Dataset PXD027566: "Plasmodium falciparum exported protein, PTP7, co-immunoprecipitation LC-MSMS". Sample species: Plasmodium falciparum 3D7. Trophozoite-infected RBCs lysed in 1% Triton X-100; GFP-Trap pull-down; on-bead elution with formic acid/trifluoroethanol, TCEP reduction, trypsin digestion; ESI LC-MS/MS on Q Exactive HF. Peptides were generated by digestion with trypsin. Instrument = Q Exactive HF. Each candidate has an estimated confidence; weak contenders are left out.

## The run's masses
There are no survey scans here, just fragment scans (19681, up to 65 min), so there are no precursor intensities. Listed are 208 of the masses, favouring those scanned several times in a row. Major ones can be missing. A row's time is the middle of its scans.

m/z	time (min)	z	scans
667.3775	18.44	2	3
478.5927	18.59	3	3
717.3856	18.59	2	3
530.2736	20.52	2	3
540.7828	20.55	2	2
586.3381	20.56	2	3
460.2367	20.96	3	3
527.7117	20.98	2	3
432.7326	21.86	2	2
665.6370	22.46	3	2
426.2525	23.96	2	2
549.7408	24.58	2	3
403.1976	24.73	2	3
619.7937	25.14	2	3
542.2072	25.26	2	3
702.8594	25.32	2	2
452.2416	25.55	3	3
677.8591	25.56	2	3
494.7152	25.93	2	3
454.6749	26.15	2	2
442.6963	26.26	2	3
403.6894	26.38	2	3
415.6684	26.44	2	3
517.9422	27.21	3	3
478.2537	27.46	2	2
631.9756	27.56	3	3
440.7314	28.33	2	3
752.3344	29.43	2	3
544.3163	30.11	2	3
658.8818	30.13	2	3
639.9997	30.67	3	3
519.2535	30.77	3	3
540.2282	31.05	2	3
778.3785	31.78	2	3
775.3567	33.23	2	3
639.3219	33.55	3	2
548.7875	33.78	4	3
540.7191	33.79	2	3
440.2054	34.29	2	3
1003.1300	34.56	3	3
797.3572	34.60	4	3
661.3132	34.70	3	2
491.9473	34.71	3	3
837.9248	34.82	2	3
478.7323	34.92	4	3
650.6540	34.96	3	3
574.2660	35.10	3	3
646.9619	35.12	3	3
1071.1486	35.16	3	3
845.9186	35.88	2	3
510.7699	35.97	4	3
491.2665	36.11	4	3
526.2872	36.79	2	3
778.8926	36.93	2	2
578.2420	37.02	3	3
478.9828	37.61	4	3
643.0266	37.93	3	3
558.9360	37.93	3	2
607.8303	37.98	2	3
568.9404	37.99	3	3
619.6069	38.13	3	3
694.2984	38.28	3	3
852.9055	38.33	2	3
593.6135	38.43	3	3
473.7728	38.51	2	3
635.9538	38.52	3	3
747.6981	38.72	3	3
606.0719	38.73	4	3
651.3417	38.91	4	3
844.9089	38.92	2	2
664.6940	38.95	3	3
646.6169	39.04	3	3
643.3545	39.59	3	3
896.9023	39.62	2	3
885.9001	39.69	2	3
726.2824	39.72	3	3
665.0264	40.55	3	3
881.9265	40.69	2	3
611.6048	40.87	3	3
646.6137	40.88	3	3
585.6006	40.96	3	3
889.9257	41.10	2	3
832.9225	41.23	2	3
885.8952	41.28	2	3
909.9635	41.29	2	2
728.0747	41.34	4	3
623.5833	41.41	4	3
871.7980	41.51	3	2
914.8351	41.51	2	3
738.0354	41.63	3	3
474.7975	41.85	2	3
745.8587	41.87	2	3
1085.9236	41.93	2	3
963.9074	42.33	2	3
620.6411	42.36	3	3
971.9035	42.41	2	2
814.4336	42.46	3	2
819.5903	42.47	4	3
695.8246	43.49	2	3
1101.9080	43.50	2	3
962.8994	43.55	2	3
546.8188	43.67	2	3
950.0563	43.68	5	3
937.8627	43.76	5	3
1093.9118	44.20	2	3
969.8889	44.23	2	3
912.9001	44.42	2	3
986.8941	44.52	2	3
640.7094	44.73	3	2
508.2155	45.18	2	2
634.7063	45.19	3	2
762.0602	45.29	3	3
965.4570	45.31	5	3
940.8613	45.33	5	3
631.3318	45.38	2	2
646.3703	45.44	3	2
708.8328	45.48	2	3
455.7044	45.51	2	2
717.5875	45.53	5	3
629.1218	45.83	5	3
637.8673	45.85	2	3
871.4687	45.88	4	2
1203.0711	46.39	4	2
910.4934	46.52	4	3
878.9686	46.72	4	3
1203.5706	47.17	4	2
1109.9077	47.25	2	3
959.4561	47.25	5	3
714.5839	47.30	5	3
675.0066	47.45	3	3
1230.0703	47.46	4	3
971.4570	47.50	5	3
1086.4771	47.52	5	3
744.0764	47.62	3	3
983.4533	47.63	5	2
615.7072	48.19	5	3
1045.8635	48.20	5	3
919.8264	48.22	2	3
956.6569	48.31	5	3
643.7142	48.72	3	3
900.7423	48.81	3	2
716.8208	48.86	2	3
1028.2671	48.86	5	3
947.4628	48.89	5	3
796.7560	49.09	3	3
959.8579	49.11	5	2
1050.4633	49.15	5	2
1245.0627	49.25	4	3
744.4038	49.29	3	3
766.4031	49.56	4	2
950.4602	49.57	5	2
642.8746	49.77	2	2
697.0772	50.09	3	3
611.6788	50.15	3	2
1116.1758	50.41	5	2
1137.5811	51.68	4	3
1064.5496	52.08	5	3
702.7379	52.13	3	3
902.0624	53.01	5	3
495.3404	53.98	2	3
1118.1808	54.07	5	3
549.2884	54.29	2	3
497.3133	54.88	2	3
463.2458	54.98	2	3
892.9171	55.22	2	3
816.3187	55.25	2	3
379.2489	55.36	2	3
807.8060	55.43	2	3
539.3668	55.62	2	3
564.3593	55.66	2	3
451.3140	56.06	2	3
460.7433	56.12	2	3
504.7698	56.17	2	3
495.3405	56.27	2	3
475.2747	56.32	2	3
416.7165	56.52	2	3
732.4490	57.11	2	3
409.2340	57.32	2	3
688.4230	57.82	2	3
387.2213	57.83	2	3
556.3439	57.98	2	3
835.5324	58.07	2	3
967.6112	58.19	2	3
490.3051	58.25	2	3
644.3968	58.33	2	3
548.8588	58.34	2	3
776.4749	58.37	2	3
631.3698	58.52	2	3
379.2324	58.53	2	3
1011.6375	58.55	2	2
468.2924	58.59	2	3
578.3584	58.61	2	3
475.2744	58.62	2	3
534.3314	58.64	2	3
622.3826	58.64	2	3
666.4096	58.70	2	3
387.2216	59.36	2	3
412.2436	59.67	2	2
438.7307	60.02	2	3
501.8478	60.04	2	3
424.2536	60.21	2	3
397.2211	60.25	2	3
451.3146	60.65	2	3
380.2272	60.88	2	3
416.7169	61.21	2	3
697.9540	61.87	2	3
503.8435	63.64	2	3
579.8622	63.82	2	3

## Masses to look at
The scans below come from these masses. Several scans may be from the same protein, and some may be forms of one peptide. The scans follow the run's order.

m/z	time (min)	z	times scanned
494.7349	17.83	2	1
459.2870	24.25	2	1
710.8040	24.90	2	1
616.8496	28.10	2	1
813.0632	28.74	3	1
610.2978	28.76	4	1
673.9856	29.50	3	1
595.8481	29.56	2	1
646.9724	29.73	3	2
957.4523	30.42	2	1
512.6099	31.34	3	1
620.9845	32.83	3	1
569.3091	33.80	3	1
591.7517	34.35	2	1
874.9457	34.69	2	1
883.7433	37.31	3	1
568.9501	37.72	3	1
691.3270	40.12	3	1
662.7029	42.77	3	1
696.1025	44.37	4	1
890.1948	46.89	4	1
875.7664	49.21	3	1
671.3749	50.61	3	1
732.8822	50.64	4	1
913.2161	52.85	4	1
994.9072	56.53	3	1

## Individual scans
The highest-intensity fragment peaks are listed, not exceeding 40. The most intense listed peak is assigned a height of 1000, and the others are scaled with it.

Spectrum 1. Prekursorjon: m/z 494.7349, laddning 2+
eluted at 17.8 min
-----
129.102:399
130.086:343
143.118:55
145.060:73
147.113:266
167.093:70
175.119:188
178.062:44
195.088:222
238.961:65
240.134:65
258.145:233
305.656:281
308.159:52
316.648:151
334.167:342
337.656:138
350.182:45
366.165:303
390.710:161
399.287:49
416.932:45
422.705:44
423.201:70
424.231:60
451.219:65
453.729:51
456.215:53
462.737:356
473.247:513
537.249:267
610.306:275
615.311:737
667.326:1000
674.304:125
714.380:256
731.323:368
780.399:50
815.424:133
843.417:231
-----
Best hit: SGIGHNM[Oxidation]TR [very high]
Interpreted peaks:
-----
129.102:399 <?>
130.086:343 <?>
143.118:55 <?>
145.060:73 <b2>
147.113:266 <?>
167.093:70 <?>
175.119:188 <y1>
178.062:44 <?>
195.088:222 <?>
238.961:65 <?>
240.134:65 <b3-18>
258.145:233 <b3>
305.656:281 <y5-64^2>
308.159:52 <?>
316.648:151 <?>
334.167:342 <y6-64^2>
337.656:138 <y5^2>
350.182:45 <?>
366.165:303 <y6^2>
390.710:161 <y7-64^2>
399.287:49 <?>
416.932:45 <?>
422.705:44 <y7^2>
423.201:70 <y3>
424.231:60 <?>
451.219:65 <y8^2>
453.729:51 <?>
456.215:53 <?>
462.737:356 <precursor-64^2>
473.247:513 <y4-64>
537.249:267 <y4>
610.306:275 <y5-64>
615.311:737 <?>
667.326:1000 <y6-64>
674.304:125 <y5>
714.380:256 <?>
731.323:368 <y6>
780.399:50 <?>
815.424:133 <?>
843.417:231 <?>
-----

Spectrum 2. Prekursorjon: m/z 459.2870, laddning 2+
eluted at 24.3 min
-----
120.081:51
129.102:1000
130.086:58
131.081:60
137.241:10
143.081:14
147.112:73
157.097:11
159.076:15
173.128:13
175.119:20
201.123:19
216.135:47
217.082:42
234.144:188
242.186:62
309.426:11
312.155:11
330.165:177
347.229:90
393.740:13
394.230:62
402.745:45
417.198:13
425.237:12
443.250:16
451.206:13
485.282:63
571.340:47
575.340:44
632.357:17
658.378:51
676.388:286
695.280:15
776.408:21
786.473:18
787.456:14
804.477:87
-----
Best hit: IKTDILSK [high]
Interpreted peaks:
-----
120.081:51 <?>
129.102:1000 <y1-18>
130.086:58 <y1-17>
131.081:60 <?>
137.241:10 <?>
143.081:14 <?>
147.112:73 <y1>
157.097:11 <?>
159.076:15 <?>
173.128:13 <internal LS-28>
175.119:20 <?>
201.123:19 <internal LS>
216.135:47 <y2-18>
217.082:42 <internal TD>
234.144:188 <y2>
242.186:62 <b2>
309.426:11 <?>
312.155:11 <internal TDI-18>
330.165:177 <internal TDI>
347.229:90 <y3>
393.740:13 <y7-18^2>
394.230:62 <y7-17^2>
402.745:45 <y7^2>
417.198:13 <?>
425.237:12 <?>
443.250:16 <internal TDIL>
451.206:13 <?>
485.282:63 <?>
571.340:47 <b5>
575.340:44 <y5>
632.357:17 <?>
658.378:51 <y6-18>
676.388:286 <y6>
695.280:15 <?>
776.408:21 <?>
786.473:18 <y7-18>
787.456:14 <y7-17>
804.477:87 <y7>
-----

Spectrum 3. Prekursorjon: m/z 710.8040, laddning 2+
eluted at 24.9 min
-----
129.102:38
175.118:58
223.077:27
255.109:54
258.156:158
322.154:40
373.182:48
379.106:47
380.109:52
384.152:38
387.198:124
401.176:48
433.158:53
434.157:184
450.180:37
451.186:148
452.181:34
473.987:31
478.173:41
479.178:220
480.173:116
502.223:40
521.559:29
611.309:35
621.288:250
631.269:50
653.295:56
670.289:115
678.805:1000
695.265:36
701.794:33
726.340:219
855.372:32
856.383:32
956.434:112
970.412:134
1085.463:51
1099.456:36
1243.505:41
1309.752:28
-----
Best hit: DREPIDEDEM[Oxidation]R [very high]
Interpreted peaks:
-----
129.102:38 <?>
175.118:58 <y1>
223.077:27 <?>
255.109:54 <b2-17>
258.156:158 <y2-64>
322.154:40 <y2>
373.182:48 <a3>
379.106:47 <?>
380.109:52 <?>
384.152:38 <b3-17>
387.198:124 <y3-64>
401.176:48 <b3>
433.158:53 <?>
434.157:184 <?>
450.180:37 <?>
451.186:148 <?>
452.181:34 <?>
473.987:31 <?>
478.173:41 <?>
479.178:220 <?>
480.173:116 <?>
502.223:40 <y4-64>
521.559:29 <?>
611.309:35 <b5>
621.288:250 <y10-64^2>
631.269:50 <y5-64>
653.295:56 <y10^2>
670.289:115 <?>
678.805:1000 <precursor-64^2>
695.265:36 <y5>
701.794:33 <precursor-18^2>
726.340:219 <b6>
855.372:32 <b7>
856.383:32 <b7 iso1>
956.434:112 <y8-64>
970.412:134 <b8>
1085.463:51 <?>
1099.456:36 <b9>
1243.505:41 <?>
1309.752:28 <?>
-----

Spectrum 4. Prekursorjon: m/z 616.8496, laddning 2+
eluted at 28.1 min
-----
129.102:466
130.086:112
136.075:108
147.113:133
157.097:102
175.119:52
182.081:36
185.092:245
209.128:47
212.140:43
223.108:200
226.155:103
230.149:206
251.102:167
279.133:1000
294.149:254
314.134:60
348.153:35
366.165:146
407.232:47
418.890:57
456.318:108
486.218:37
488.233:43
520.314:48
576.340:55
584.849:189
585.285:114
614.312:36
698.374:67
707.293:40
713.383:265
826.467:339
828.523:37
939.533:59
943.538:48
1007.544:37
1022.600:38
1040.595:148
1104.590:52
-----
Best hit: KPDTTAVIIM[Oxidation]K [very high]
Interpreted peaks:
-----
129.102:466 <y1-18>
130.086:112 <y1-17>
136.075:108 <?>
147.113:133 <y1>
157.097:102 <?>
175.119:52 <?>
182.081:36 <?>
185.092:245 <?>
209.128:47 <b2-17>
212.140:43 <?>
223.108:200 <?>
226.155:103 <b2>
230.149:206 <y2-64>
251.102:167 <?>
279.133:1000 <?>
294.149:254 <y2>
314.134:60 <internal PDT>
348.153:35 <?>
366.165:146 <?>
407.232:47 <y3>
418.890:57 <?>
456.318:108 <y4-64>
486.218:37 <internal PDTTA>
488.233:43 <?>
520.314:48 <y4>
576.340:55 <?>
584.849:189 <precursor-64^2>
585.285:114 <internal PDTTAV>
614.312:36 <b6>
698.374:67 <?>
707.293:40 <?>
713.383:265 <b7>
826.467:339 <b8>
828.523:37 <y8-64>
939.533:59 <?>
943.538:48 <?>
1007.544:37 <y9>
1022.600:38 <?>
1040.595:148 <y10-64>
1104.590:52 <y10>
-----

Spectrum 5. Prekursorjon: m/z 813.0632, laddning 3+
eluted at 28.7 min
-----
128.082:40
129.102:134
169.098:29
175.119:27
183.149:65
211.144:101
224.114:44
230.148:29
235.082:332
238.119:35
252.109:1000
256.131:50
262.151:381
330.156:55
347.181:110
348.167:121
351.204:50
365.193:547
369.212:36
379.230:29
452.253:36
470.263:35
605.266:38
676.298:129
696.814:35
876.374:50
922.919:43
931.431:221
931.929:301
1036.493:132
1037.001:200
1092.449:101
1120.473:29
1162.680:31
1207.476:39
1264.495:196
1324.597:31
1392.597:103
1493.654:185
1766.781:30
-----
Best hit: NHLPLPASITKGDSEAEAGGNDSR at M+1 [very high]
Interpreted peaks:
-----
128.082:40 <?>
129.102:134 <?>
169.098:29 <internal PA>
175.119:27 <y1>
183.149:65 <internal LP-28>
211.144:101 <internal LP>
224.114:44 <a2>
230.148:29 <internal TK>
235.082:332 <b2-17>
238.119:35 <internal PAS-18>
252.109:1000 <b2>
256.131:50 <internal PAS>
262.151:381 <y2>
330.156:55 <?>
347.181:110 <b3-18>
348.167:121 <b3-17>
351.204:50 <?>
365.193:547 <b3>
369.212:36 <internal LPAS>
379.230:29 <internal PLPA>
452.253:36 <?>
470.263:35 <internal PASIT>
605.266:38 <y6>
676.298:129 <y7>
696.814:35 <y14^2>
876.374:50 <y9>
922.919:43 <y19-17^2>
931.431:221 <y19^2>
931.929:301 <y19^2 iso1>
1036.493:132 <y21^2>
1037.001:200 <y21^2 iso1>
1092.449:101 <y11>
1120.473:29 <?>
1162.680:31 <?>
1207.476:39 <y12>
1264.495:196 <y13>
1324.597:31 <?>
1392.597:103 <y14>
1493.654:185 <y15>
1766.781:30 <?>
-----

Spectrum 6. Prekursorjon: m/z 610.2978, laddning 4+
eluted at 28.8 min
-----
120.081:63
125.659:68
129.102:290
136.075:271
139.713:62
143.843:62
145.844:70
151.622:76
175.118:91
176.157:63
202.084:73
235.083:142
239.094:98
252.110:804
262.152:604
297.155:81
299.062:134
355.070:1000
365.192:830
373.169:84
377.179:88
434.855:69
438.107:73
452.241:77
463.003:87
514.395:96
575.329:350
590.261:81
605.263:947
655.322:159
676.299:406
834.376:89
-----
Best hit: NHLPLPASITKGDSEAEAGGNDSR at M+2 [high]
Interpreted peaks:
-----
120.081:63 <?>
125.659:68 <?>
129.102:290 <?>
136.075:271 <?>
139.713:62 <?>
143.843:62 <?>
145.844:70 <?>
151.622:76 <?>
175.118:91 <y1>
176.157:63 <?>
202.084:73 <?>
235.083:142 <b2-17>
239.094:98 <?>
252.110:804 <b2>
262.152:604 <y2>
297.155:81 <?>
299.062:134 <?>
355.070:1000 <?>
365.192:830 <b3>
373.169:84 <?>
377.179:88 <y3>
434.855:69 <?>
438.107:73 <?>
452.241:77 <?>
463.003:87 <?>
514.395:96 <?>
575.329:350 <b5>
590.261:81 <?>
605.263:947 <y6>
655.322:159 <?>
676.299:406 <y7>
834.376:89 <?>
-----

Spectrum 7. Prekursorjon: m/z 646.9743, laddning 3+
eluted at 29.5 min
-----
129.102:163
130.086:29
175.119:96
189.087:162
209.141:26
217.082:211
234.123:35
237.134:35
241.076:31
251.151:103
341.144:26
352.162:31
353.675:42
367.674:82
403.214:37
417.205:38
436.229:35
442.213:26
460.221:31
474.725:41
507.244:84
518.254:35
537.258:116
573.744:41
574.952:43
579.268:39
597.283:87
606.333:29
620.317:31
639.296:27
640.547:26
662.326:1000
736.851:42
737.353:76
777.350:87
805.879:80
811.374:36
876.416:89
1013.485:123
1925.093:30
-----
Best hit: SELHCDKLHVDPENFR [very high]
Interpreted peaks:
-----
129.102:163 <?>
130.086:29 <?>
175.119:96 <y1>
189.087:162 <a2>
209.141:26 <internal HV-28>
217.082:211 <b2>
234.123:35 <?>
237.134:35 <internal HV>
241.076:31 <internal HC>
251.151:103 <internal LH>
341.144:26 <internal PEN>
352.162:31 <internal HVD>
353.675:42 <?>
367.674:82 <?>
403.214:37 <?>
417.205:38 <?>
436.229:35 <y3>
442.213:26 <?>
460.221:31 <internal CDKL>
474.725:41 <?>
507.244:84 <y8^2>
518.254:35 <?>
537.258:116 <y13^3>
573.744:41 <?>
574.952:43 <y14^3>
579.268:39 <?>
597.283:87 <?>
606.333:29 <?>
620.317:31 <?>
639.296:27 <b11^2>
640.547:26 <?>
662.326:1000 <y5>
736.851:42 <y12^2>
737.353:76 <?>
777.350:87 <y6>
805.879:80 <?>
811.374:36 <?>
876.416:89 <y7>
1013.485:123 <y8>
1925.093:30 <?>
-----

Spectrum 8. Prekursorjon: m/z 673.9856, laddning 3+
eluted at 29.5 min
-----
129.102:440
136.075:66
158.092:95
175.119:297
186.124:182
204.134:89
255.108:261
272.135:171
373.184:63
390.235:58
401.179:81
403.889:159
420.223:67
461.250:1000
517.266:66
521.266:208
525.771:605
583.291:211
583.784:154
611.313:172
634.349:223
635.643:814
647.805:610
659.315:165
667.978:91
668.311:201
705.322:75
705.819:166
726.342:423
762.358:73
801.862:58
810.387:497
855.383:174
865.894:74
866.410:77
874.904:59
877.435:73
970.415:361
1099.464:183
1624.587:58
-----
Relative to scan 3, the neutral mass is about 599.34 Da heavier. The peaks in common include scan 3's b3, b5, b6, b7, b8, b9 and y1.
Best hit: DREPIDEDEMRITSTGR [very high]
Interpreted peaks:
-----
129.102:440 <?>
136.075:66 <?>
158.092:95 <y1-17>
175.119:297 <y1>
186.124:182 <?>
204.134:89 <?>
255.108:261 <b2-17>
272.135:171 <b2>
373.184:63 <a3>
390.235:58 <?>
401.179:81 <b3>
403.889:159 <?>
420.223:67 <y4>
461.250:1000 <y8^2>
517.266:66 <?>
521.266:208 <y5>
525.771:605 <y9^2>
583.291:211 <y10^2>
583.784:154 <?>
611.313:172 <b5>
634.349:223 <y6>
635.643:814 <y16^3>
647.805:610 <y11^2>
659.315:165 <?>
667.978:91 <precursor-18^3>
668.311:201 <precursor-17^3>
705.322:75 <y12^2>
705.819:166 <?>
726.342:423 <b6>
762.358:73 <?>
801.862:58 <?>
810.387:497 <y14^2>
855.383:174 <b7>
865.894:74 <y15-18^2>
866.410:77 <?>
874.904:59 <y15^2>
877.435:73 <?>
970.415:361 <b8>
1099.464:183 <b9>
1624.587:58 <?>
-----

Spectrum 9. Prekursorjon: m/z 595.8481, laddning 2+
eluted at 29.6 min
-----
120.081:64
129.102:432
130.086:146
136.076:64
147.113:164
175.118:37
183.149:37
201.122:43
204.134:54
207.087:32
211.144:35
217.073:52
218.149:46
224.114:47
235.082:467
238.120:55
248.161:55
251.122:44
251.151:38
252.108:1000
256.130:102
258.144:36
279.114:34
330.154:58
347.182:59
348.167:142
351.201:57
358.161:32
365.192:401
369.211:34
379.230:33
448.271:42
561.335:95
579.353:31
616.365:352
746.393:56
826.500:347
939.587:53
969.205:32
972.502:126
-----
Best hit: NHLPLPASITK [very high]
Interpreted peaks:
-----
120.081:64 <?>
129.102:432 <y1-18>
130.086:146 <y1-17>
136.076:64 <?>
147.113:164 <y1>
175.118:37 <?>
183.149:37 <internal LP-28>
201.122:43 <internal SI>
204.134:54 <?>
207.087:32 <?>
211.144:35 <internal LP>
217.073:52 <?>
218.149:46 <?>
224.114:47 <a2>
235.082:467 <b2-17>
238.120:55 <internal PAS-18>
248.161:55 <y2>
251.122:44 <?>
251.151:38 <internal HL>
252.108:1000 <b2>
256.130:102 <internal PAS>
258.144:36 <?>
279.114:34 <?>
330.154:58 <?>
347.182:59 <b3-18>
348.167:142 <b3-17>
351.201:57 <?>
358.161:32 <?>
365.192:401 <b3>
369.211:34 <internal LPAS>
379.230:33 <internal PLPA>
448.271:42 <y4>
561.335:95 <?>
579.353:31 <internal PLPASI>
616.365:352 <y6>
746.393:56 <?>
826.500:347 <y8>
939.587:53 <y9>
969.205:32 <?>
972.502:126 <?>
-----

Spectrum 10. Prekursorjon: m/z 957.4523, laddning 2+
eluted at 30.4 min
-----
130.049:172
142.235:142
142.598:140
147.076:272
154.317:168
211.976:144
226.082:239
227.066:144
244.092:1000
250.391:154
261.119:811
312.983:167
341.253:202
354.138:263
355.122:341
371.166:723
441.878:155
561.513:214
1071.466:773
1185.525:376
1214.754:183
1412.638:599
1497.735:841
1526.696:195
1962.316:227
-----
Best hit: NEALREQDDNLNIQNQ [high]
Interpreted peaks:
-----
130.049:172 <y1-17>
142.235:142 <?>
142.598:140 <?>
147.076:272 <y1>
154.317:168 <?>
211.976:144 <?>
226.082:239 <b2-18>
227.066:144 <b2-17>
244.092:1000 <b2>
250.391:154 <?>
261.119:811 <y2>
312.983:167 <?>
341.253:202 <?>
354.138:263 <?>
355.122:341 <?>
371.166:723 <y3-18>
441.878:155 <?>
561.513:214 <?>
1071.466:773 <b9>
1185.525:376 <?>
1214.754:183 <?>
1412.638:599 <b12>
1497.735:841 <?>
1526.696:195 <?>
1962.316:227 <?>
-----

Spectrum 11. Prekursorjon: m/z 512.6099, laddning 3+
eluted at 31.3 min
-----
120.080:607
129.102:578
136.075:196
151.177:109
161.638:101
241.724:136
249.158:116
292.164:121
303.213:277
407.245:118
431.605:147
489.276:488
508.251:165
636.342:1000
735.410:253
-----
Best hit: KYLYTMVFADRK at M+1 [high]
Interpreted peaks:
-----
120.080:607 <imm. F>
129.102:578 <y1-18>
136.075:196 <imm. Y>
151.177:109 <?>
161.638:101 <?>
241.724:136 <?>
249.158:116 <?>
292.164:121 <b2>
303.213:277 <y2>
407.245:118 <?>
431.605:147 <?>
489.276:488 <y4>
508.251:165 <?>
636.342:1000 <y5>
735.410:253 <y6>
-----

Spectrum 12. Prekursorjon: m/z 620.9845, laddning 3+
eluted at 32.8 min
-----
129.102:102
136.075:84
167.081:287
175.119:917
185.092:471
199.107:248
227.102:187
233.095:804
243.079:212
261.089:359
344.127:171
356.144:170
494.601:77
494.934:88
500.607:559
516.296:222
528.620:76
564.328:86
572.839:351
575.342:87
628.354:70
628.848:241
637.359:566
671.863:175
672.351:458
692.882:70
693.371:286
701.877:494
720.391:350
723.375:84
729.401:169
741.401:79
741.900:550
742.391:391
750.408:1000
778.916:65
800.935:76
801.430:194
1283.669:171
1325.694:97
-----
Best hit: EMTPEEIVNSRPFRR [very high]
Interpreted peaks:
-----
129.102:102 <?>
136.075:84 <?>
167.081:287 <?>
175.119:917 <y1>
185.092:471 <?>
199.107:248 <internal TP>
227.102:187 <internal PE>
233.095:804 <a2>
243.079:212 <b2-18>
261.089:359 <b2>
344.127:171 <b3-18>
356.144:170 <internal PEE>
494.601:77 <?>
494.934:88 <?>
500.607:559 <y12^3>
516.296:222 <y8^2>
528.620:76 <?>
564.328:86 <y9-17^2>
572.839:351 <y9^2>
575.342:87 <y4>
628.354:70 <y10-18^2>
628.848:241 <y10-17^2>
637.359:566 <y10^2>
671.863:175 <?>
672.351:458 <?>
692.882:70 <y11-18^2>
693.371:286 <y11-17^2>
701.877:494 <y11^2>
720.391:350 <?>
723.375:84 <?>
729.401:169 <?>
741.401:79 <y12-18^2>
741.900:550 <y12-17^2>
742.391:391 <?>
750.408:1000 <y12^2>
778.916:65 <?>
800.935:76 <y13^2>
801.430:194 <?>
1283.669:171 <?>
1325.694:97 <?>
-----

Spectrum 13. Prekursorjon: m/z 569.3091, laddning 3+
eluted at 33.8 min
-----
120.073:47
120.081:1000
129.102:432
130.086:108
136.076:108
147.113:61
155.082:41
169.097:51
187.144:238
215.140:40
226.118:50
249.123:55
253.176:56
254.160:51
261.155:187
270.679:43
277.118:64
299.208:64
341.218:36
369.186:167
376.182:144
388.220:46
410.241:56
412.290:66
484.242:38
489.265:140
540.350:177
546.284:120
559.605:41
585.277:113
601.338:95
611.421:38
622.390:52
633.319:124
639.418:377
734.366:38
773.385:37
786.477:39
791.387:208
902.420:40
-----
Best hit: KAVIQVFEGTSGIDNK [very high]
Interpreted peaks:
-----
120.073:47 <?>
120.081:1000 <imm. F>
129.102:432 <y1-18>
130.086:108 <y1-17>
136.076:108 <?>
147.113:61 <y1>
155.082:41 <?>
169.097:51 <?>
187.144:238 <?>
215.140:40 <?>
226.118:50 <?>
249.123:55 <internal FE-28>
253.176:56 <?>
254.160:51 <?>
261.155:187 <y2>
270.679:43 <b5^2>
277.118:64 <internal FE>
299.208:64 <b3>
341.218:36 <internal VIQ>
369.186:167 <?>
376.182:144 <y3>
388.220:46 <?>
410.241:56 <?>
412.290:66 <b4>
484.242:38 <?>
489.265:140 <y4>
540.350:177 <b5>
546.284:120 <y5>
559.605:41 <?>
585.277:113 <?>
601.338:95 <?>
611.421:38 <a6>
622.390:52 <b6-17>
633.319:124 <y6>
639.418:377 <b6>
734.366:38 <y7>
773.385:37 <?>
786.477:39 <?>
791.387:208 <y8>
902.420:40 <y9-18>
-----

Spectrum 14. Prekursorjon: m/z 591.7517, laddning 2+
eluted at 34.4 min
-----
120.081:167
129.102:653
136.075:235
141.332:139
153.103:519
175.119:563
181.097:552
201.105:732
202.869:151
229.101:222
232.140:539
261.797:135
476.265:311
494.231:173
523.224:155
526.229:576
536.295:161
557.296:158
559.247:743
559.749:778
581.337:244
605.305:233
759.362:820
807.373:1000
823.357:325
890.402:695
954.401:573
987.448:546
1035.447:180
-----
Best hit: MPM[Oxidation]SDEMLGR [very high]
Interpreted peaks:
-----
120.081:167 <?>
129.102:653 <?>
136.075:235 <?>
141.332:139 <?>
153.103:519 <?>
175.119:563 <y1>
181.097:552 <?>
201.105:732 <a2>
202.869:151 <?>
229.101:222 <b2>
232.140:539 <y2>
261.797:135 <?>
476.265:311 <y4>
494.231:173 <y9-64^2>
523.224:155 <?>
526.229:576 <y9^2>
536.295:161 <?>
557.296:158 <?>
559.247:743 <?>
559.749:778 <precursor-64^2>
581.337:244 <?>
605.305:233 <y5>
759.362:820 <?>
807.373:1000 <y7>
823.357:325 <?>
890.402:695 <y8-64>
954.401:573 <y8>
987.448:546 <?>
1035.447:180 <?>
-----

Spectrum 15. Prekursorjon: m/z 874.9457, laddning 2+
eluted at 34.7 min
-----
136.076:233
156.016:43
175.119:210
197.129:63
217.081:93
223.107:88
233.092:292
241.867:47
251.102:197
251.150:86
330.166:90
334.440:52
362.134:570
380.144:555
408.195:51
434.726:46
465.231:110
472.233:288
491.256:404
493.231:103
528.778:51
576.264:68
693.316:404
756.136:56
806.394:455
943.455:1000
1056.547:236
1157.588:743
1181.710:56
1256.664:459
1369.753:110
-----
Best hit: YSEIVTIHLSDNTTR [very high]
Interpreted peaks:
-----
136.076:233 <imm. Y>
156.016:43 <?>
175.119:210 <y1>
197.129:63 <?>
217.081:93 <internal SE>
223.107:88 <a2>
233.092:292 <b2-18>
241.867:47 <?>
251.102:197 <b2>
251.150:86 <internal IH>
330.166:90 <internal SEI>
334.440:52 <?>
362.134:570 <b3-18>
380.144:555 <b3>
408.195:51 <?>
434.726:46 <?>
465.231:110 <a4>
472.233:288 <y8^2>
491.256:404 <y4>
493.231:103 <b4>
528.778:51 <y9^2>
576.264:68 <?>
693.316:404 <y6>
756.136:56 <?>
806.394:455 <y7>
943.455:1000 <y8>
1056.547:236 <y9>
1157.588:743 <y10>
1181.710:56 <?>
1256.664:459 <y11>
1369.753:110 <y12>
-----

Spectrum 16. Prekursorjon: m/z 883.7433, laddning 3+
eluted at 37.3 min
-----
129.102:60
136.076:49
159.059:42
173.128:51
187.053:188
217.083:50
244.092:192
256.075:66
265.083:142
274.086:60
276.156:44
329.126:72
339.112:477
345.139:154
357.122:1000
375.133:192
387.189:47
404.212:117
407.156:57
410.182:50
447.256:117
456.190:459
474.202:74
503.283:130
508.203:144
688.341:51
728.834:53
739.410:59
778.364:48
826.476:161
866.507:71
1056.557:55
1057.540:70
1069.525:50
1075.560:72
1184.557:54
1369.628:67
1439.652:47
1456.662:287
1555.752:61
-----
Best hit: [Delta:H(2)C(2)]-CGSTVITDQYVSGQDNSEHVVQEK [high]
Interpreted peaks:
-----
129.102:60 <y1-18>
136.076:49 <imm. Y>
159.059:42 <a2>
173.128:51 <?>
187.053:188 <b2>
217.083:50 <internal TD>
244.092:192 <internal DQ>
256.075:66 <b3-18>
265.083:142 <?>
274.086:60 <b3>
276.156:44 <y2>
329.126:72 <?>
339.112:477 <?>
345.139:154 <internal TDQ>
357.122:1000 <b4-18>
375.133:192 <b4>
387.189:47 <y3-17>
404.212:117 <y3>
407.156:57 <internal DQY>
410.182:50 <?>
447.256:117 <?>
456.190:459 <b5-18>
474.202:74 <b5>
503.283:130 <y4>
508.203:144 <internal TDQY>
688.341:51 <b7>
728.834:53 <y13^2>
739.410:59 <y6>
778.364:48 <y14^2>
826.476:161 <?>
866.507:71 <?>
1056.557:55 <?>
1057.540:70 <?>
1069.525:50 <y9>
1075.560:72 <?>
1184.557:54 <y10>
1369.628:67 <y12>
1439.652:47 <y13-17>
1456.662:287 <y13>
1555.752:61 <y14>
-----

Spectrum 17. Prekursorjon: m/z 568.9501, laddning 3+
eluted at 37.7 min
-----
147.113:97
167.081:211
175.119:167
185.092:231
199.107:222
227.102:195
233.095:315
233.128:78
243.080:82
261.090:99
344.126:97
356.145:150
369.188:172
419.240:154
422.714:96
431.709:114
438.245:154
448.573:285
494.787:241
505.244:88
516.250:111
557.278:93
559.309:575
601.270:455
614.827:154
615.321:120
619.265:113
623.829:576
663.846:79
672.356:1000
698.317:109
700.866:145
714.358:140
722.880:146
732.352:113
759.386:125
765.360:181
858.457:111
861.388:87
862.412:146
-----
Against scan 12, the neutral mass is about 156.10 Da lighter. The peaks in common include scan 12's b2 and y1. Shifted by that mass, divided by the ion's charge: that scan's y4 to 419.240 (y3 here), y8^2 to 438.245 (y7^2 here), y9^2 to 494.787 (y8^2 here), y10^2 to 559.309 (y9^2 here), y11^2 to 623.829 (y10^2 here).
Best hit: EMTPEEIVNSRPFR [very high]
Interpreted peaks:
-----
147.113:97 <?>
167.081:211 <?>
175.119:167 <y1>
185.092:231 <?>
199.107:222 <internal TP>
227.102:195 <internal PE>
233.095:315 <a2>
233.128:78 <?>
243.080:82 <b2-18>
261.090:99 <b2>
344.126:97 <b3-18>
356.145:150 <internal PEE>
369.188:172 <?>
419.240:154 <y3>
422.714:96 <?>
431.709:114 <?>
438.245:154 <y7^2>
448.573:285 <y11^3>
494.787:241 <y8^2>
505.244:88 <?>
516.250:111 <?>
557.278:93 <?>
559.309:575 <y9^2>
601.270:455 <?>
614.827:154 <y10-18^2>
615.321:120 <y10-17^2>
619.265:113 <?>
623.829:576 <y10^2>
663.846:79 <y11-17^2>
672.356:1000 <y11^2>
698.317:109 <?>
700.866:145 <?>
714.358:140 <?>
722.880:146 <y12^2>
732.352:113 <?>
759.386:125 <y6-17>
765.360:181 <?>
858.457:111 <y7-17>
861.388:87 <?>
862.412:146 <?>
-----

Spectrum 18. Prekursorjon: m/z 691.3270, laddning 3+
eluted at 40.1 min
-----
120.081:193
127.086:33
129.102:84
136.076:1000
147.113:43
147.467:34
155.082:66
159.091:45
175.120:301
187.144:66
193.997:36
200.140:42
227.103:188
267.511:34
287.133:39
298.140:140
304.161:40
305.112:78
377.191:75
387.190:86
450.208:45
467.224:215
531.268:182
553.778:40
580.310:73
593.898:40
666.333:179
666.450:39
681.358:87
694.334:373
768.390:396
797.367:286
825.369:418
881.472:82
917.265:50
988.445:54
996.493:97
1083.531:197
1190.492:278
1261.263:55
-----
Best hit: RGYPGYMYSDLSTIYER at M+1 [very high]
Interpreted peaks:
-----
120.081:193 <?>
127.086:33 <internal PG-28>
129.102:84 <?>
136.076:1000 <imm. Y>
147.113:43 <?>
147.467:34 <?>
155.082:66 <internal PG>
159.091:45 <?>
175.120:301 <y1>
187.144:66 <?>
193.997:36 <?>
200.140:42 <?>
227.103:188 <?>
267.511:34 <?>
287.133:39 <y2-17>
298.140:140 <?>
304.161:40 <y2>
305.112:78 <?>
377.191:75 <b3>
387.190:86 <?>
450.208:45 <?>
467.224:215 <y3>
531.268:182 <b5>
553.778:40 <?>
580.310:73 <y4>
593.898:40 <?>
666.333:179 <a6>
666.450:39 <?>
681.358:87 <y5>
694.334:373 <b6>
768.390:396 <y6>
797.367:286 <?>
825.369:418 <b7>
881.472:82 <y7>
917.265:50 <?>
988.445:54 <b8>
996.493:97 <y8>
1083.531:197 <y9>
1190.492:278 <b10>
1261.263:55 <?>
-----

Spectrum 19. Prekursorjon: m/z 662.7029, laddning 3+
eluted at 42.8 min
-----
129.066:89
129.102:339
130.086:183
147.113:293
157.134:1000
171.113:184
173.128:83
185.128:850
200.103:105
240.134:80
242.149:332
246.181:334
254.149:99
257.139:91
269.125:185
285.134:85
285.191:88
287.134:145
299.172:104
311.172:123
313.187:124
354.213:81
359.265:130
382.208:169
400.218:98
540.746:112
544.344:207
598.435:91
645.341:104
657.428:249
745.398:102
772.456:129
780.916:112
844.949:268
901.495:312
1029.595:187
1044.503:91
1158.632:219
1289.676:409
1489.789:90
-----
Best hit: IAIGAASIMEKEDIGQIVK [very high]
Interpreted peaks:
-----
129.066:89 <internal GA>
129.102:339 <y1-18>
130.086:183 <y1-17>
147.113:293 <y1>
157.134:1000 <a2>
171.113:184 <internal IG>
173.128:83 <?>
185.128:850 <b2>
200.103:105 <internal GAA>
240.134:80 <?>
242.149:332 <internal QI>
246.181:334 <y2>
254.149:99 <?>
257.139:91 <?>
269.125:185 <?>
285.134:85 <?>
285.191:88 <?>
287.134:145 <internal GAAS>
299.172:104 <internal IGQ>
311.172:123 <?>
313.187:124 <internal AIGA>
354.213:81 <?>
359.265:130 <y3>
382.208:169 <?>
400.218:98 <?>
540.746:112 <?>
544.344:207 <y5>
598.435:91 <?>
645.341:104 <y11^2>
657.428:249 <y6>
745.398:102 <y13^2>
772.456:129 <y7>
780.916:112 <y14^2>
844.949:268 <y16^2>
901.495:312 <y8>
1029.595:187 <y9>
1044.503:91 <?>
1158.632:219 <y10>
1289.676:409 <y11>
1489.789:90 <y13>
-----

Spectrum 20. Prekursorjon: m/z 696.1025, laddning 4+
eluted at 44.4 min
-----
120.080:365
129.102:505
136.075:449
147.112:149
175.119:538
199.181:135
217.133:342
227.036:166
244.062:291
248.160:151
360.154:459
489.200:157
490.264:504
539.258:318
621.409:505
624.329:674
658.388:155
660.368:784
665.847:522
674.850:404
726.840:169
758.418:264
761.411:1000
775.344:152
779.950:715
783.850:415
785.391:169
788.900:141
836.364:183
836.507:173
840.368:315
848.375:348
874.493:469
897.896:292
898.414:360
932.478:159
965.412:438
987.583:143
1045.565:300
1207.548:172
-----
Best hit: RMFTGNEEKNPFDEVIITGLGNATK [very high]
Interpreted peaks:
-----
120.080:365 <imm. F>
129.102:505 <y1-18>
136.075:449 <?>
147.112:149 <y1>
175.119:538 <?>
199.181:135 <?>
217.133:342 <?>
227.036:166 <?>
244.062:291 <?>
248.160:151 <y2>
360.154:459 <internal PFD>
489.200:157 <internal PFDE>
490.264:504 <y5>
539.258:318 <?>
621.409:505 <?>
624.329:674 <?>
658.388:155 <?>
660.368:784 <y7>
665.847:522 <?>
674.850:404 <?>
726.840:169 <?>
758.418:264 <?>
761.411:1000 <y8>
775.344:152 <b13-17^2>
779.950:715 <?>
783.850:415 <b13^2>
785.391:169 <?>
788.900:141 <?>
836.364:183 <b7>
836.507:173 <?>
840.368:315 <?>
848.375:348 <b14^2>
874.493:469 <y9>
897.896:292 <b15^2>
898.414:360 <?>
932.478:159 <?>
965.412:438 <b8>
987.583:143 <y10>
1045.565:300 <?>
1207.548:172 <b10>
-----

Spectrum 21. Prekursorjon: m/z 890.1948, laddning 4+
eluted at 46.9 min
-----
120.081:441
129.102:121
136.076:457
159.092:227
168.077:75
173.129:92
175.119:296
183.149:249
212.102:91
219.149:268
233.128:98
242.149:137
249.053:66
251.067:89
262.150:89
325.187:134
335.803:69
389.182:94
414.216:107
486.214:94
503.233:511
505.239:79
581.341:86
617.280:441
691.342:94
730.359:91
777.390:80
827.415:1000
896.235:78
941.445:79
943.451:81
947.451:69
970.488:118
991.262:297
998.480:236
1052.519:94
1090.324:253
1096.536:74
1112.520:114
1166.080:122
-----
Best hit: VFN[Deamidated]GSGKPIDKGPNILADDYLDINGNPINPQCR at M+2 [moderate]; VFNGSGKPIDKGPN[Deamidated]ILADDYLDINGNPINPQCR at M+2 [very low]
Interpreted peaks for the leading candidate:
-----
120.081:441 <imm. F>
129.102:121 <?>
136.076:457 <imm. Y>
159.092:227 <?>
168.077:75 <?>
173.129:92 <?>
175.119:296 <y1>
183.149:249 <?>
212.102:91 <internal PN>
219.149:268 <a2>
233.128:98 <?>
242.149:137 <?>
249.053:66 <?>
251.067:89 <?>
262.150:89 <?>
325.187:134 <internal PNI>
335.803:69 <?>
389.182:94 <?>
414.216:107 <y7^2>
486.214:94 <y4-17>
503.233:511 <y4>
505.239:79 <?>
581.341:86 <?>
617.280:441 <y5>
691.342:94 <b7>
730.359:91 <y6>
777.390:80 <?>
827.415:1000 <y7>
896.235:78 <?>
941.445:79 <y8>
943.451:81 <?>
947.451:69 <?>
970.488:118 <b19^2>
991.262:297 <?>
998.480:236 <y9>
1052.519:94 <?>
1090.324:253 <?>
1096.536:74 <?>
1112.520:114 <y10>
1166.080:122 <b22^2>
-----

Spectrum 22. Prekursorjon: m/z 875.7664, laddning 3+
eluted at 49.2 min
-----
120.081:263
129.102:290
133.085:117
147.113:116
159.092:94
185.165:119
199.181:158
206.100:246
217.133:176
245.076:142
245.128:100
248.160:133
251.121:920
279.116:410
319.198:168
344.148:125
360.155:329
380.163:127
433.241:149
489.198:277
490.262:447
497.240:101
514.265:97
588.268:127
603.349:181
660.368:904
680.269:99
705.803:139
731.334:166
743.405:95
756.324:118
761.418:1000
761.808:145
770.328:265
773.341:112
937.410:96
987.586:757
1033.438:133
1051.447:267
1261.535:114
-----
Relative to scan 20, the neutral mass is about 156.10 Da lighter. Recurring here: scan 20's y1, y2, y5, y7, y8 and y10. Shifted by that mass, divided by the ion's charge: scan 20's b7 to 680.269 (b6 here), b10 to 1051.447 (b9 here), b13^2 to 705.803 (b12^2 here), b14^2 to 770.328 (b13^2 here).
Best hit: MFTGNEEKNPFDEVIITGLGNATK [very high]
Interpreted peaks:
-----
120.081:263 <imm. F>
129.102:290 <y1-18>
133.085:117 <?>
147.113:116 <y1>
159.092:94 <?>
185.165:119 <?>
199.181:158 <?>
206.100:246 <?>
217.133:176 <internal PF-28>
245.076:142 <internal DE>
245.128:100 <internal PF>
248.160:133 <y2>
251.121:920 <a2>
279.116:410 <b2>
319.198:168 <y3>
344.148:125 <?>
360.155:329 <internal PFD>
380.163:127 <b3>
433.241:149 <y4>
489.198:277 <internal PFDE>
490.262:447 <y5>
497.240:101 <?>
514.265:97 <?>
588.268:127 <internal PFDEV>
603.349:181 <y6>
660.368:904 <y7>
680.269:99 <b6>
705.803:139 <b12^2>
731.334:166 <?>
743.405:95 <y8-18>
756.324:118 <?>
761.418:1000 <y8>
761.808:145 <b13-17^2>
770.328:265 <b13^2>
773.341:112 <?>
937.410:96 <b8>
987.586:757 <y10>
1033.438:133 <b9-18>
1051.447:267 <b9>
1261.535:114 <?>
-----

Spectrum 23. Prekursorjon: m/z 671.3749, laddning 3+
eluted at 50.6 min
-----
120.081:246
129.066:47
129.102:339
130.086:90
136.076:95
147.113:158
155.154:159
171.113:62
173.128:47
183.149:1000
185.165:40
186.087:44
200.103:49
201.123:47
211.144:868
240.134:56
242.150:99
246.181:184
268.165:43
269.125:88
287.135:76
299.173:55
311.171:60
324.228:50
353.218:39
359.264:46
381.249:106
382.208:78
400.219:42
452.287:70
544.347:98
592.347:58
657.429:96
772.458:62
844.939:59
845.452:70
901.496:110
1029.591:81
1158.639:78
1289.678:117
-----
Against scan 19, the neutral mass is about 26.02 Da heavier. Shared peaks include that scan's y5, y6, y7, y8, y9, y10, y11 and y16^2. Moved by the same mass: scan 19's b2 to 211.144.
Best hit: [Delta:H(2)C(2)]-IAIGAASIMEKEDIGQIVK [high]
Interpreted peaks:
-----
120.081:246 <?>
129.066:47 <internal GA>
129.102:339 <y1-18>
130.086:90 <y1-17>
136.076:95 <?>
147.113:158 <y1>
155.154:159 <?>
171.113:62 <internal IG>
173.128:47 <internal SI-28>
183.149:1000 <a2>
185.165:40 <?>
186.087:44 <internal GQ>
200.103:49 <internal GAA>
201.123:47 <internal SI>
211.144:868 <b2>
240.134:56 <?>
242.150:99 <internal QI>
246.181:184 <y2>
268.165:43 <?>
269.125:88 <?>
287.135:76 <internal GAAS>
299.173:55 <internal IGQ>
311.171:60 <?>
324.228:50 <b3>
353.218:39 <?>
359.264:46 <y3>
381.249:106 <b4>
382.208:78 <?>
400.219:42 <?>
452.287:70 <b5>
544.347:98 <y5>
592.347:58 <b7-18>
657.429:96 <y6>
772.458:62 <y7>
844.939:59 <y16^2>
845.452:70 <?>
901.496:110 <y8>
1029.591:81 <y9>
1158.639:78 <y10>
1289.678:117 <y11>
-----

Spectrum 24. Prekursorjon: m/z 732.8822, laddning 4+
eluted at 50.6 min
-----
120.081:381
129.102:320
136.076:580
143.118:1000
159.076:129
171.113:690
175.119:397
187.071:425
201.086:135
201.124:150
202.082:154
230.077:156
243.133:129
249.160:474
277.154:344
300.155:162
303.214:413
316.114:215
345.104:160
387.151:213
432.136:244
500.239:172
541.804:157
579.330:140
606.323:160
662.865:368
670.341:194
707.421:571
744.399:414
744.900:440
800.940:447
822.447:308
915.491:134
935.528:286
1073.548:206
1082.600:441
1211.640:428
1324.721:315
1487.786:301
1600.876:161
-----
Best hit: AVIGEEALSNDDILYLEFLDKFEKR at M+1 [high]
Interpreted peaks:
-----
120.081:381 <imm. F>
129.102:320 <?>
136.076:580 <imm. Y>
143.118:1000 <a2>
159.076:129 <internal GE-28>
171.113:690 <b2>
175.119:397 <y1>
187.071:425 <internal GE>
201.086:135 <internal EA>
201.124:150 <internal LS>
202.082:154 <internal SN>
230.077:156 <internal ND>
243.133:129 <internal LE>
249.160:474 <internal LY-28>
277.154:344 <internal LY>
300.155:162 <internal IGE>
303.214:413 <y2>
316.114:215 <internal GEE>
345.104:160 <internal NDD>
387.151:213 <internal GEEA>
432.136:244 <internal SNDD>
500.239:172 <?>
541.804:157 <y8^2>
579.330:140 <y4>
606.323:160 <y9^2>
662.865:368 <y10^2>
670.341:194 <b7>
707.421:571 <y5>
744.399:414 <y11^2>
744.900:440 <y11^2 iso1>
800.940:447 <y12^2>
822.447:308 <y6>
915.491:134 <?>
935.528:286 <y7>
1073.548:206 <?>
1082.600:441 <y8>
1211.640:428 <y9>
1324.721:315 <y10>
1487.786:301 <y11>
1600.876:161 <y12>
-----

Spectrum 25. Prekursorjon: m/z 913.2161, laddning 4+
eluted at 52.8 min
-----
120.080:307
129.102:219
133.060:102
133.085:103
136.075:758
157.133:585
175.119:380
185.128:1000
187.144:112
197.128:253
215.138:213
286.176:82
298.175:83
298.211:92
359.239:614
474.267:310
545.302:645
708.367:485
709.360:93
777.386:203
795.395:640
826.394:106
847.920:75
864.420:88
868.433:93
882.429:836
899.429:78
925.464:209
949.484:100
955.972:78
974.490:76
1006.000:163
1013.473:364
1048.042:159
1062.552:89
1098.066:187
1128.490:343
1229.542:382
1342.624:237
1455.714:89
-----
Best hit: IALTTAEYLAFEKEMHVFVILTDMSSYADALR at M+1 [very high]
Interpreted peaks:
-----
120.080:307 <imm. F>
129.102:219 <?>
133.060:102 <?>
133.085:103 <?>
136.075:758 <imm. Y>
157.133:585 <a2>
175.119:380 <y1>
185.128:1000 <b2>
187.144:112 <internal LT-28>
197.128:253 <internal LT-18>
215.138:213 <internal LT>
286.176:82 <internal ALT>
298.175:83 <?>
298.211:92 <b3>
359.239:614 <y3>
474.267:310 <y4>
545.302:645 <y5>
708.367:485 <y6>
709.360:93 <?>
777.386:203 <y7-18>
795.395:640 <y7>
826.394:106 <?>
847.920:75 <b15-17^2>
864.420:88 <y8-18>
868.433:93 <?>
882.429:836 <y8>
899.429:78 <?>
925.464:209 <?>
949.484:100 <?>
955.972:78 <?>
974.490:76 <b17^2>
1006.000:163 <?>
1013.473:364 <y9>
1048.042:159 <b18^2>
1062.552:89 <?>
1098.066:187 <?>
1128.490:343 <y10>
1229.542:382 <y11>
1342.624:237 <y12>
1455.714:89 <y13>
-----

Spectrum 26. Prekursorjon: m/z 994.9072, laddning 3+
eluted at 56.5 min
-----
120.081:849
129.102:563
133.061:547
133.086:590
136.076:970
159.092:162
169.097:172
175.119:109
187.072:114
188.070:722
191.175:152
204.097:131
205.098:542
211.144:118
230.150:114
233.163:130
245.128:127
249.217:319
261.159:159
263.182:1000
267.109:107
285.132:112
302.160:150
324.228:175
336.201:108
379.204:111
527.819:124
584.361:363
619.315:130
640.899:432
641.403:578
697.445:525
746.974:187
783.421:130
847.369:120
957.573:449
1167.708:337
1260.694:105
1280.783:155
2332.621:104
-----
Best hit: FLIDNKLIPIIIVMLAIITKYMGYW at M+1 [high]
Interpreted peaks:
-----
120.081:849 <imm. F>
129.102:563 <?>
133.061:547 <?>
133.086:590 <?>
136.076:970 <imm. Y>
159.092:162 <imm. W>
169.097:172 <?>
175.119:109 <?>
187.072:114 <?>
188.070:722 <?>
191.175:152 <?>
204.097:131 <?>
205.098:542 <y1>
211.144:118 <internal IP>
230.150:114 <internal TK>
233.163:130 <a2>
245.128:127 <?>
249.217:319 <?>
261.159:159 <b2>
263.182:1000 <?>
267.109:107 <?>
285.132:112 <?>
302.160:150 <?>
324.228:175 <internal LIP>
336.201:108 <?>
379.204:111 <?>
527.819:124 <b9^2>
584.361:363 <b10^2>
619.315:130 <?>
640.899:432 <b11^2>
641.403:578 <b11^2 iso1>
697.445:525 <b12^2>
746.974:187 <b13^2>
783.421:130 <?>
847.369:120 <y6>
957.573:449 <b8>
1167.708:337 <b10>
1260.694:105 <?>
1280.783:155 <b11>
2332.621:104 <?>
-----

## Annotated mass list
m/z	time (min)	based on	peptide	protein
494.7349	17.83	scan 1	SGIGHNM[Oxidation]TR	VAPB
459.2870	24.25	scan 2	IKTDILSK	VAPB
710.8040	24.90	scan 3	DREPIDEDEM[Oxidation]R	ALBA1
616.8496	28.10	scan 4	KPDTTAVIIM[Oxidation]K	60S ribosomal protein L38 (Q8II62)
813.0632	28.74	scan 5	NHLPLPASITKGDSEAEAGGNDSR at M+1	EMP1-trafficking protein (Q8I669)
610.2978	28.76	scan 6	NHLPLPASITKGDSEAEAGGNDSR at M+2	EMP1-trafficking protein (Q8I669)
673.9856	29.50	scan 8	DREPIDEDEMRITSTGR	ALBA1
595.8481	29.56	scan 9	NHLPLPASITK	EMP1-trafficking protein (Q8I669)
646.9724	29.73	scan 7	SELHCDKLHVDPENFR	-
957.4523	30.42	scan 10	NEALREQDDNLNIQNQ	EMP1-trafficking protein (Q8I669)
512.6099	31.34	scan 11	KYLYTMVFADRK at M+1	60S ribosomal protein L38 (Q8II62)
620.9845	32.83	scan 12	EMTPEEIVNSRPFRR	ALBA1
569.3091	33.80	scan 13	KAVIQVFEGTSGIDNK	VAPB
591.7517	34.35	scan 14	MPM[Oxidation]SDEMLGR	VAPB
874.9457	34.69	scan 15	YSEIVTIHLSDNTTR	VAPB
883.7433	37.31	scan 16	[Delta:H(2)C(2)]-CGSTVITDQYVSGQDNSEHVVQEK	ALBA1
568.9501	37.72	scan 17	EMTPEEIVNSRPFR	ALBA1
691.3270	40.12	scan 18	RGYPGYMYSDLSTIYER at M+1	VAPB
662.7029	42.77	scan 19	IAIGAASIMEKEDIGQIVK	ALBA3
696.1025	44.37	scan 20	RMFTGNEEKNPFDEVIITGLGNATK	ALBA3
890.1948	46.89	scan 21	VFN[Deamidated]GSGKPIDKGPNILADDYLDINGNPINPQCR at M+2 (uncertain)	VAPB
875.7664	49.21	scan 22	MFTGNEEKNPFDEVIITGLGNATK	ALBA3
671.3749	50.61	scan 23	[Delta:H(2)C(2)]-IAIGAASIMEKEDIGQIVK	ALBA3
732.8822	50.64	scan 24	AVIGEEALSNDDILYLEFLDKFEKR at M+1	VAPB
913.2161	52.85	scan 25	IALTTAEYLAFEKEMHVFVILTDMSSYADALR at M+1	VAPB
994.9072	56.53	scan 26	FLIDNKLIPIIIVMLAIITKYMGYW at M+1	Vesicle-associated membrane protein, putative (Q8IL71)

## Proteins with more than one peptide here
- Scans 1, 2, 13, 14, 15, 18, 21, 24 and 25: 9 peptides of V-type proton ATPase subunit B (VAPB, Q25691). These scans cover residues 53-67, 78-93, 106-148, 261-292, 305-321, 388-396, 421-445 and 479-486 of its 494 residues.
- Scans 3, 8, 12, 16 and 17: 5 peptides of DNA/RNA-binding protein ALBA1 (ALBA1, Q8IAX8). These scans cover residues 4-20, 72-95 and 127-141 of its 248 residues.
- Scans 4 and 11: 2 peptides of 60S ribosomal protein L38 (PF3D7_1130100, Q8II62). These scans cover residues 17-27 and 47-58 of its 87 residues.
- Scans 5, 6, 9 and 10: 3 peptides of EMP1-trafficking protein (PF3D7_0202200, Q8I669). These scans cover residues 129-152 and 275-290 of its 290 residues.
- Scans 19, 20, 22 and 23: 3 peptides of Endonuclease ALBA3 (ALBA3, Q8IJX8). These scans cover residues 33-76 of its 107 residues.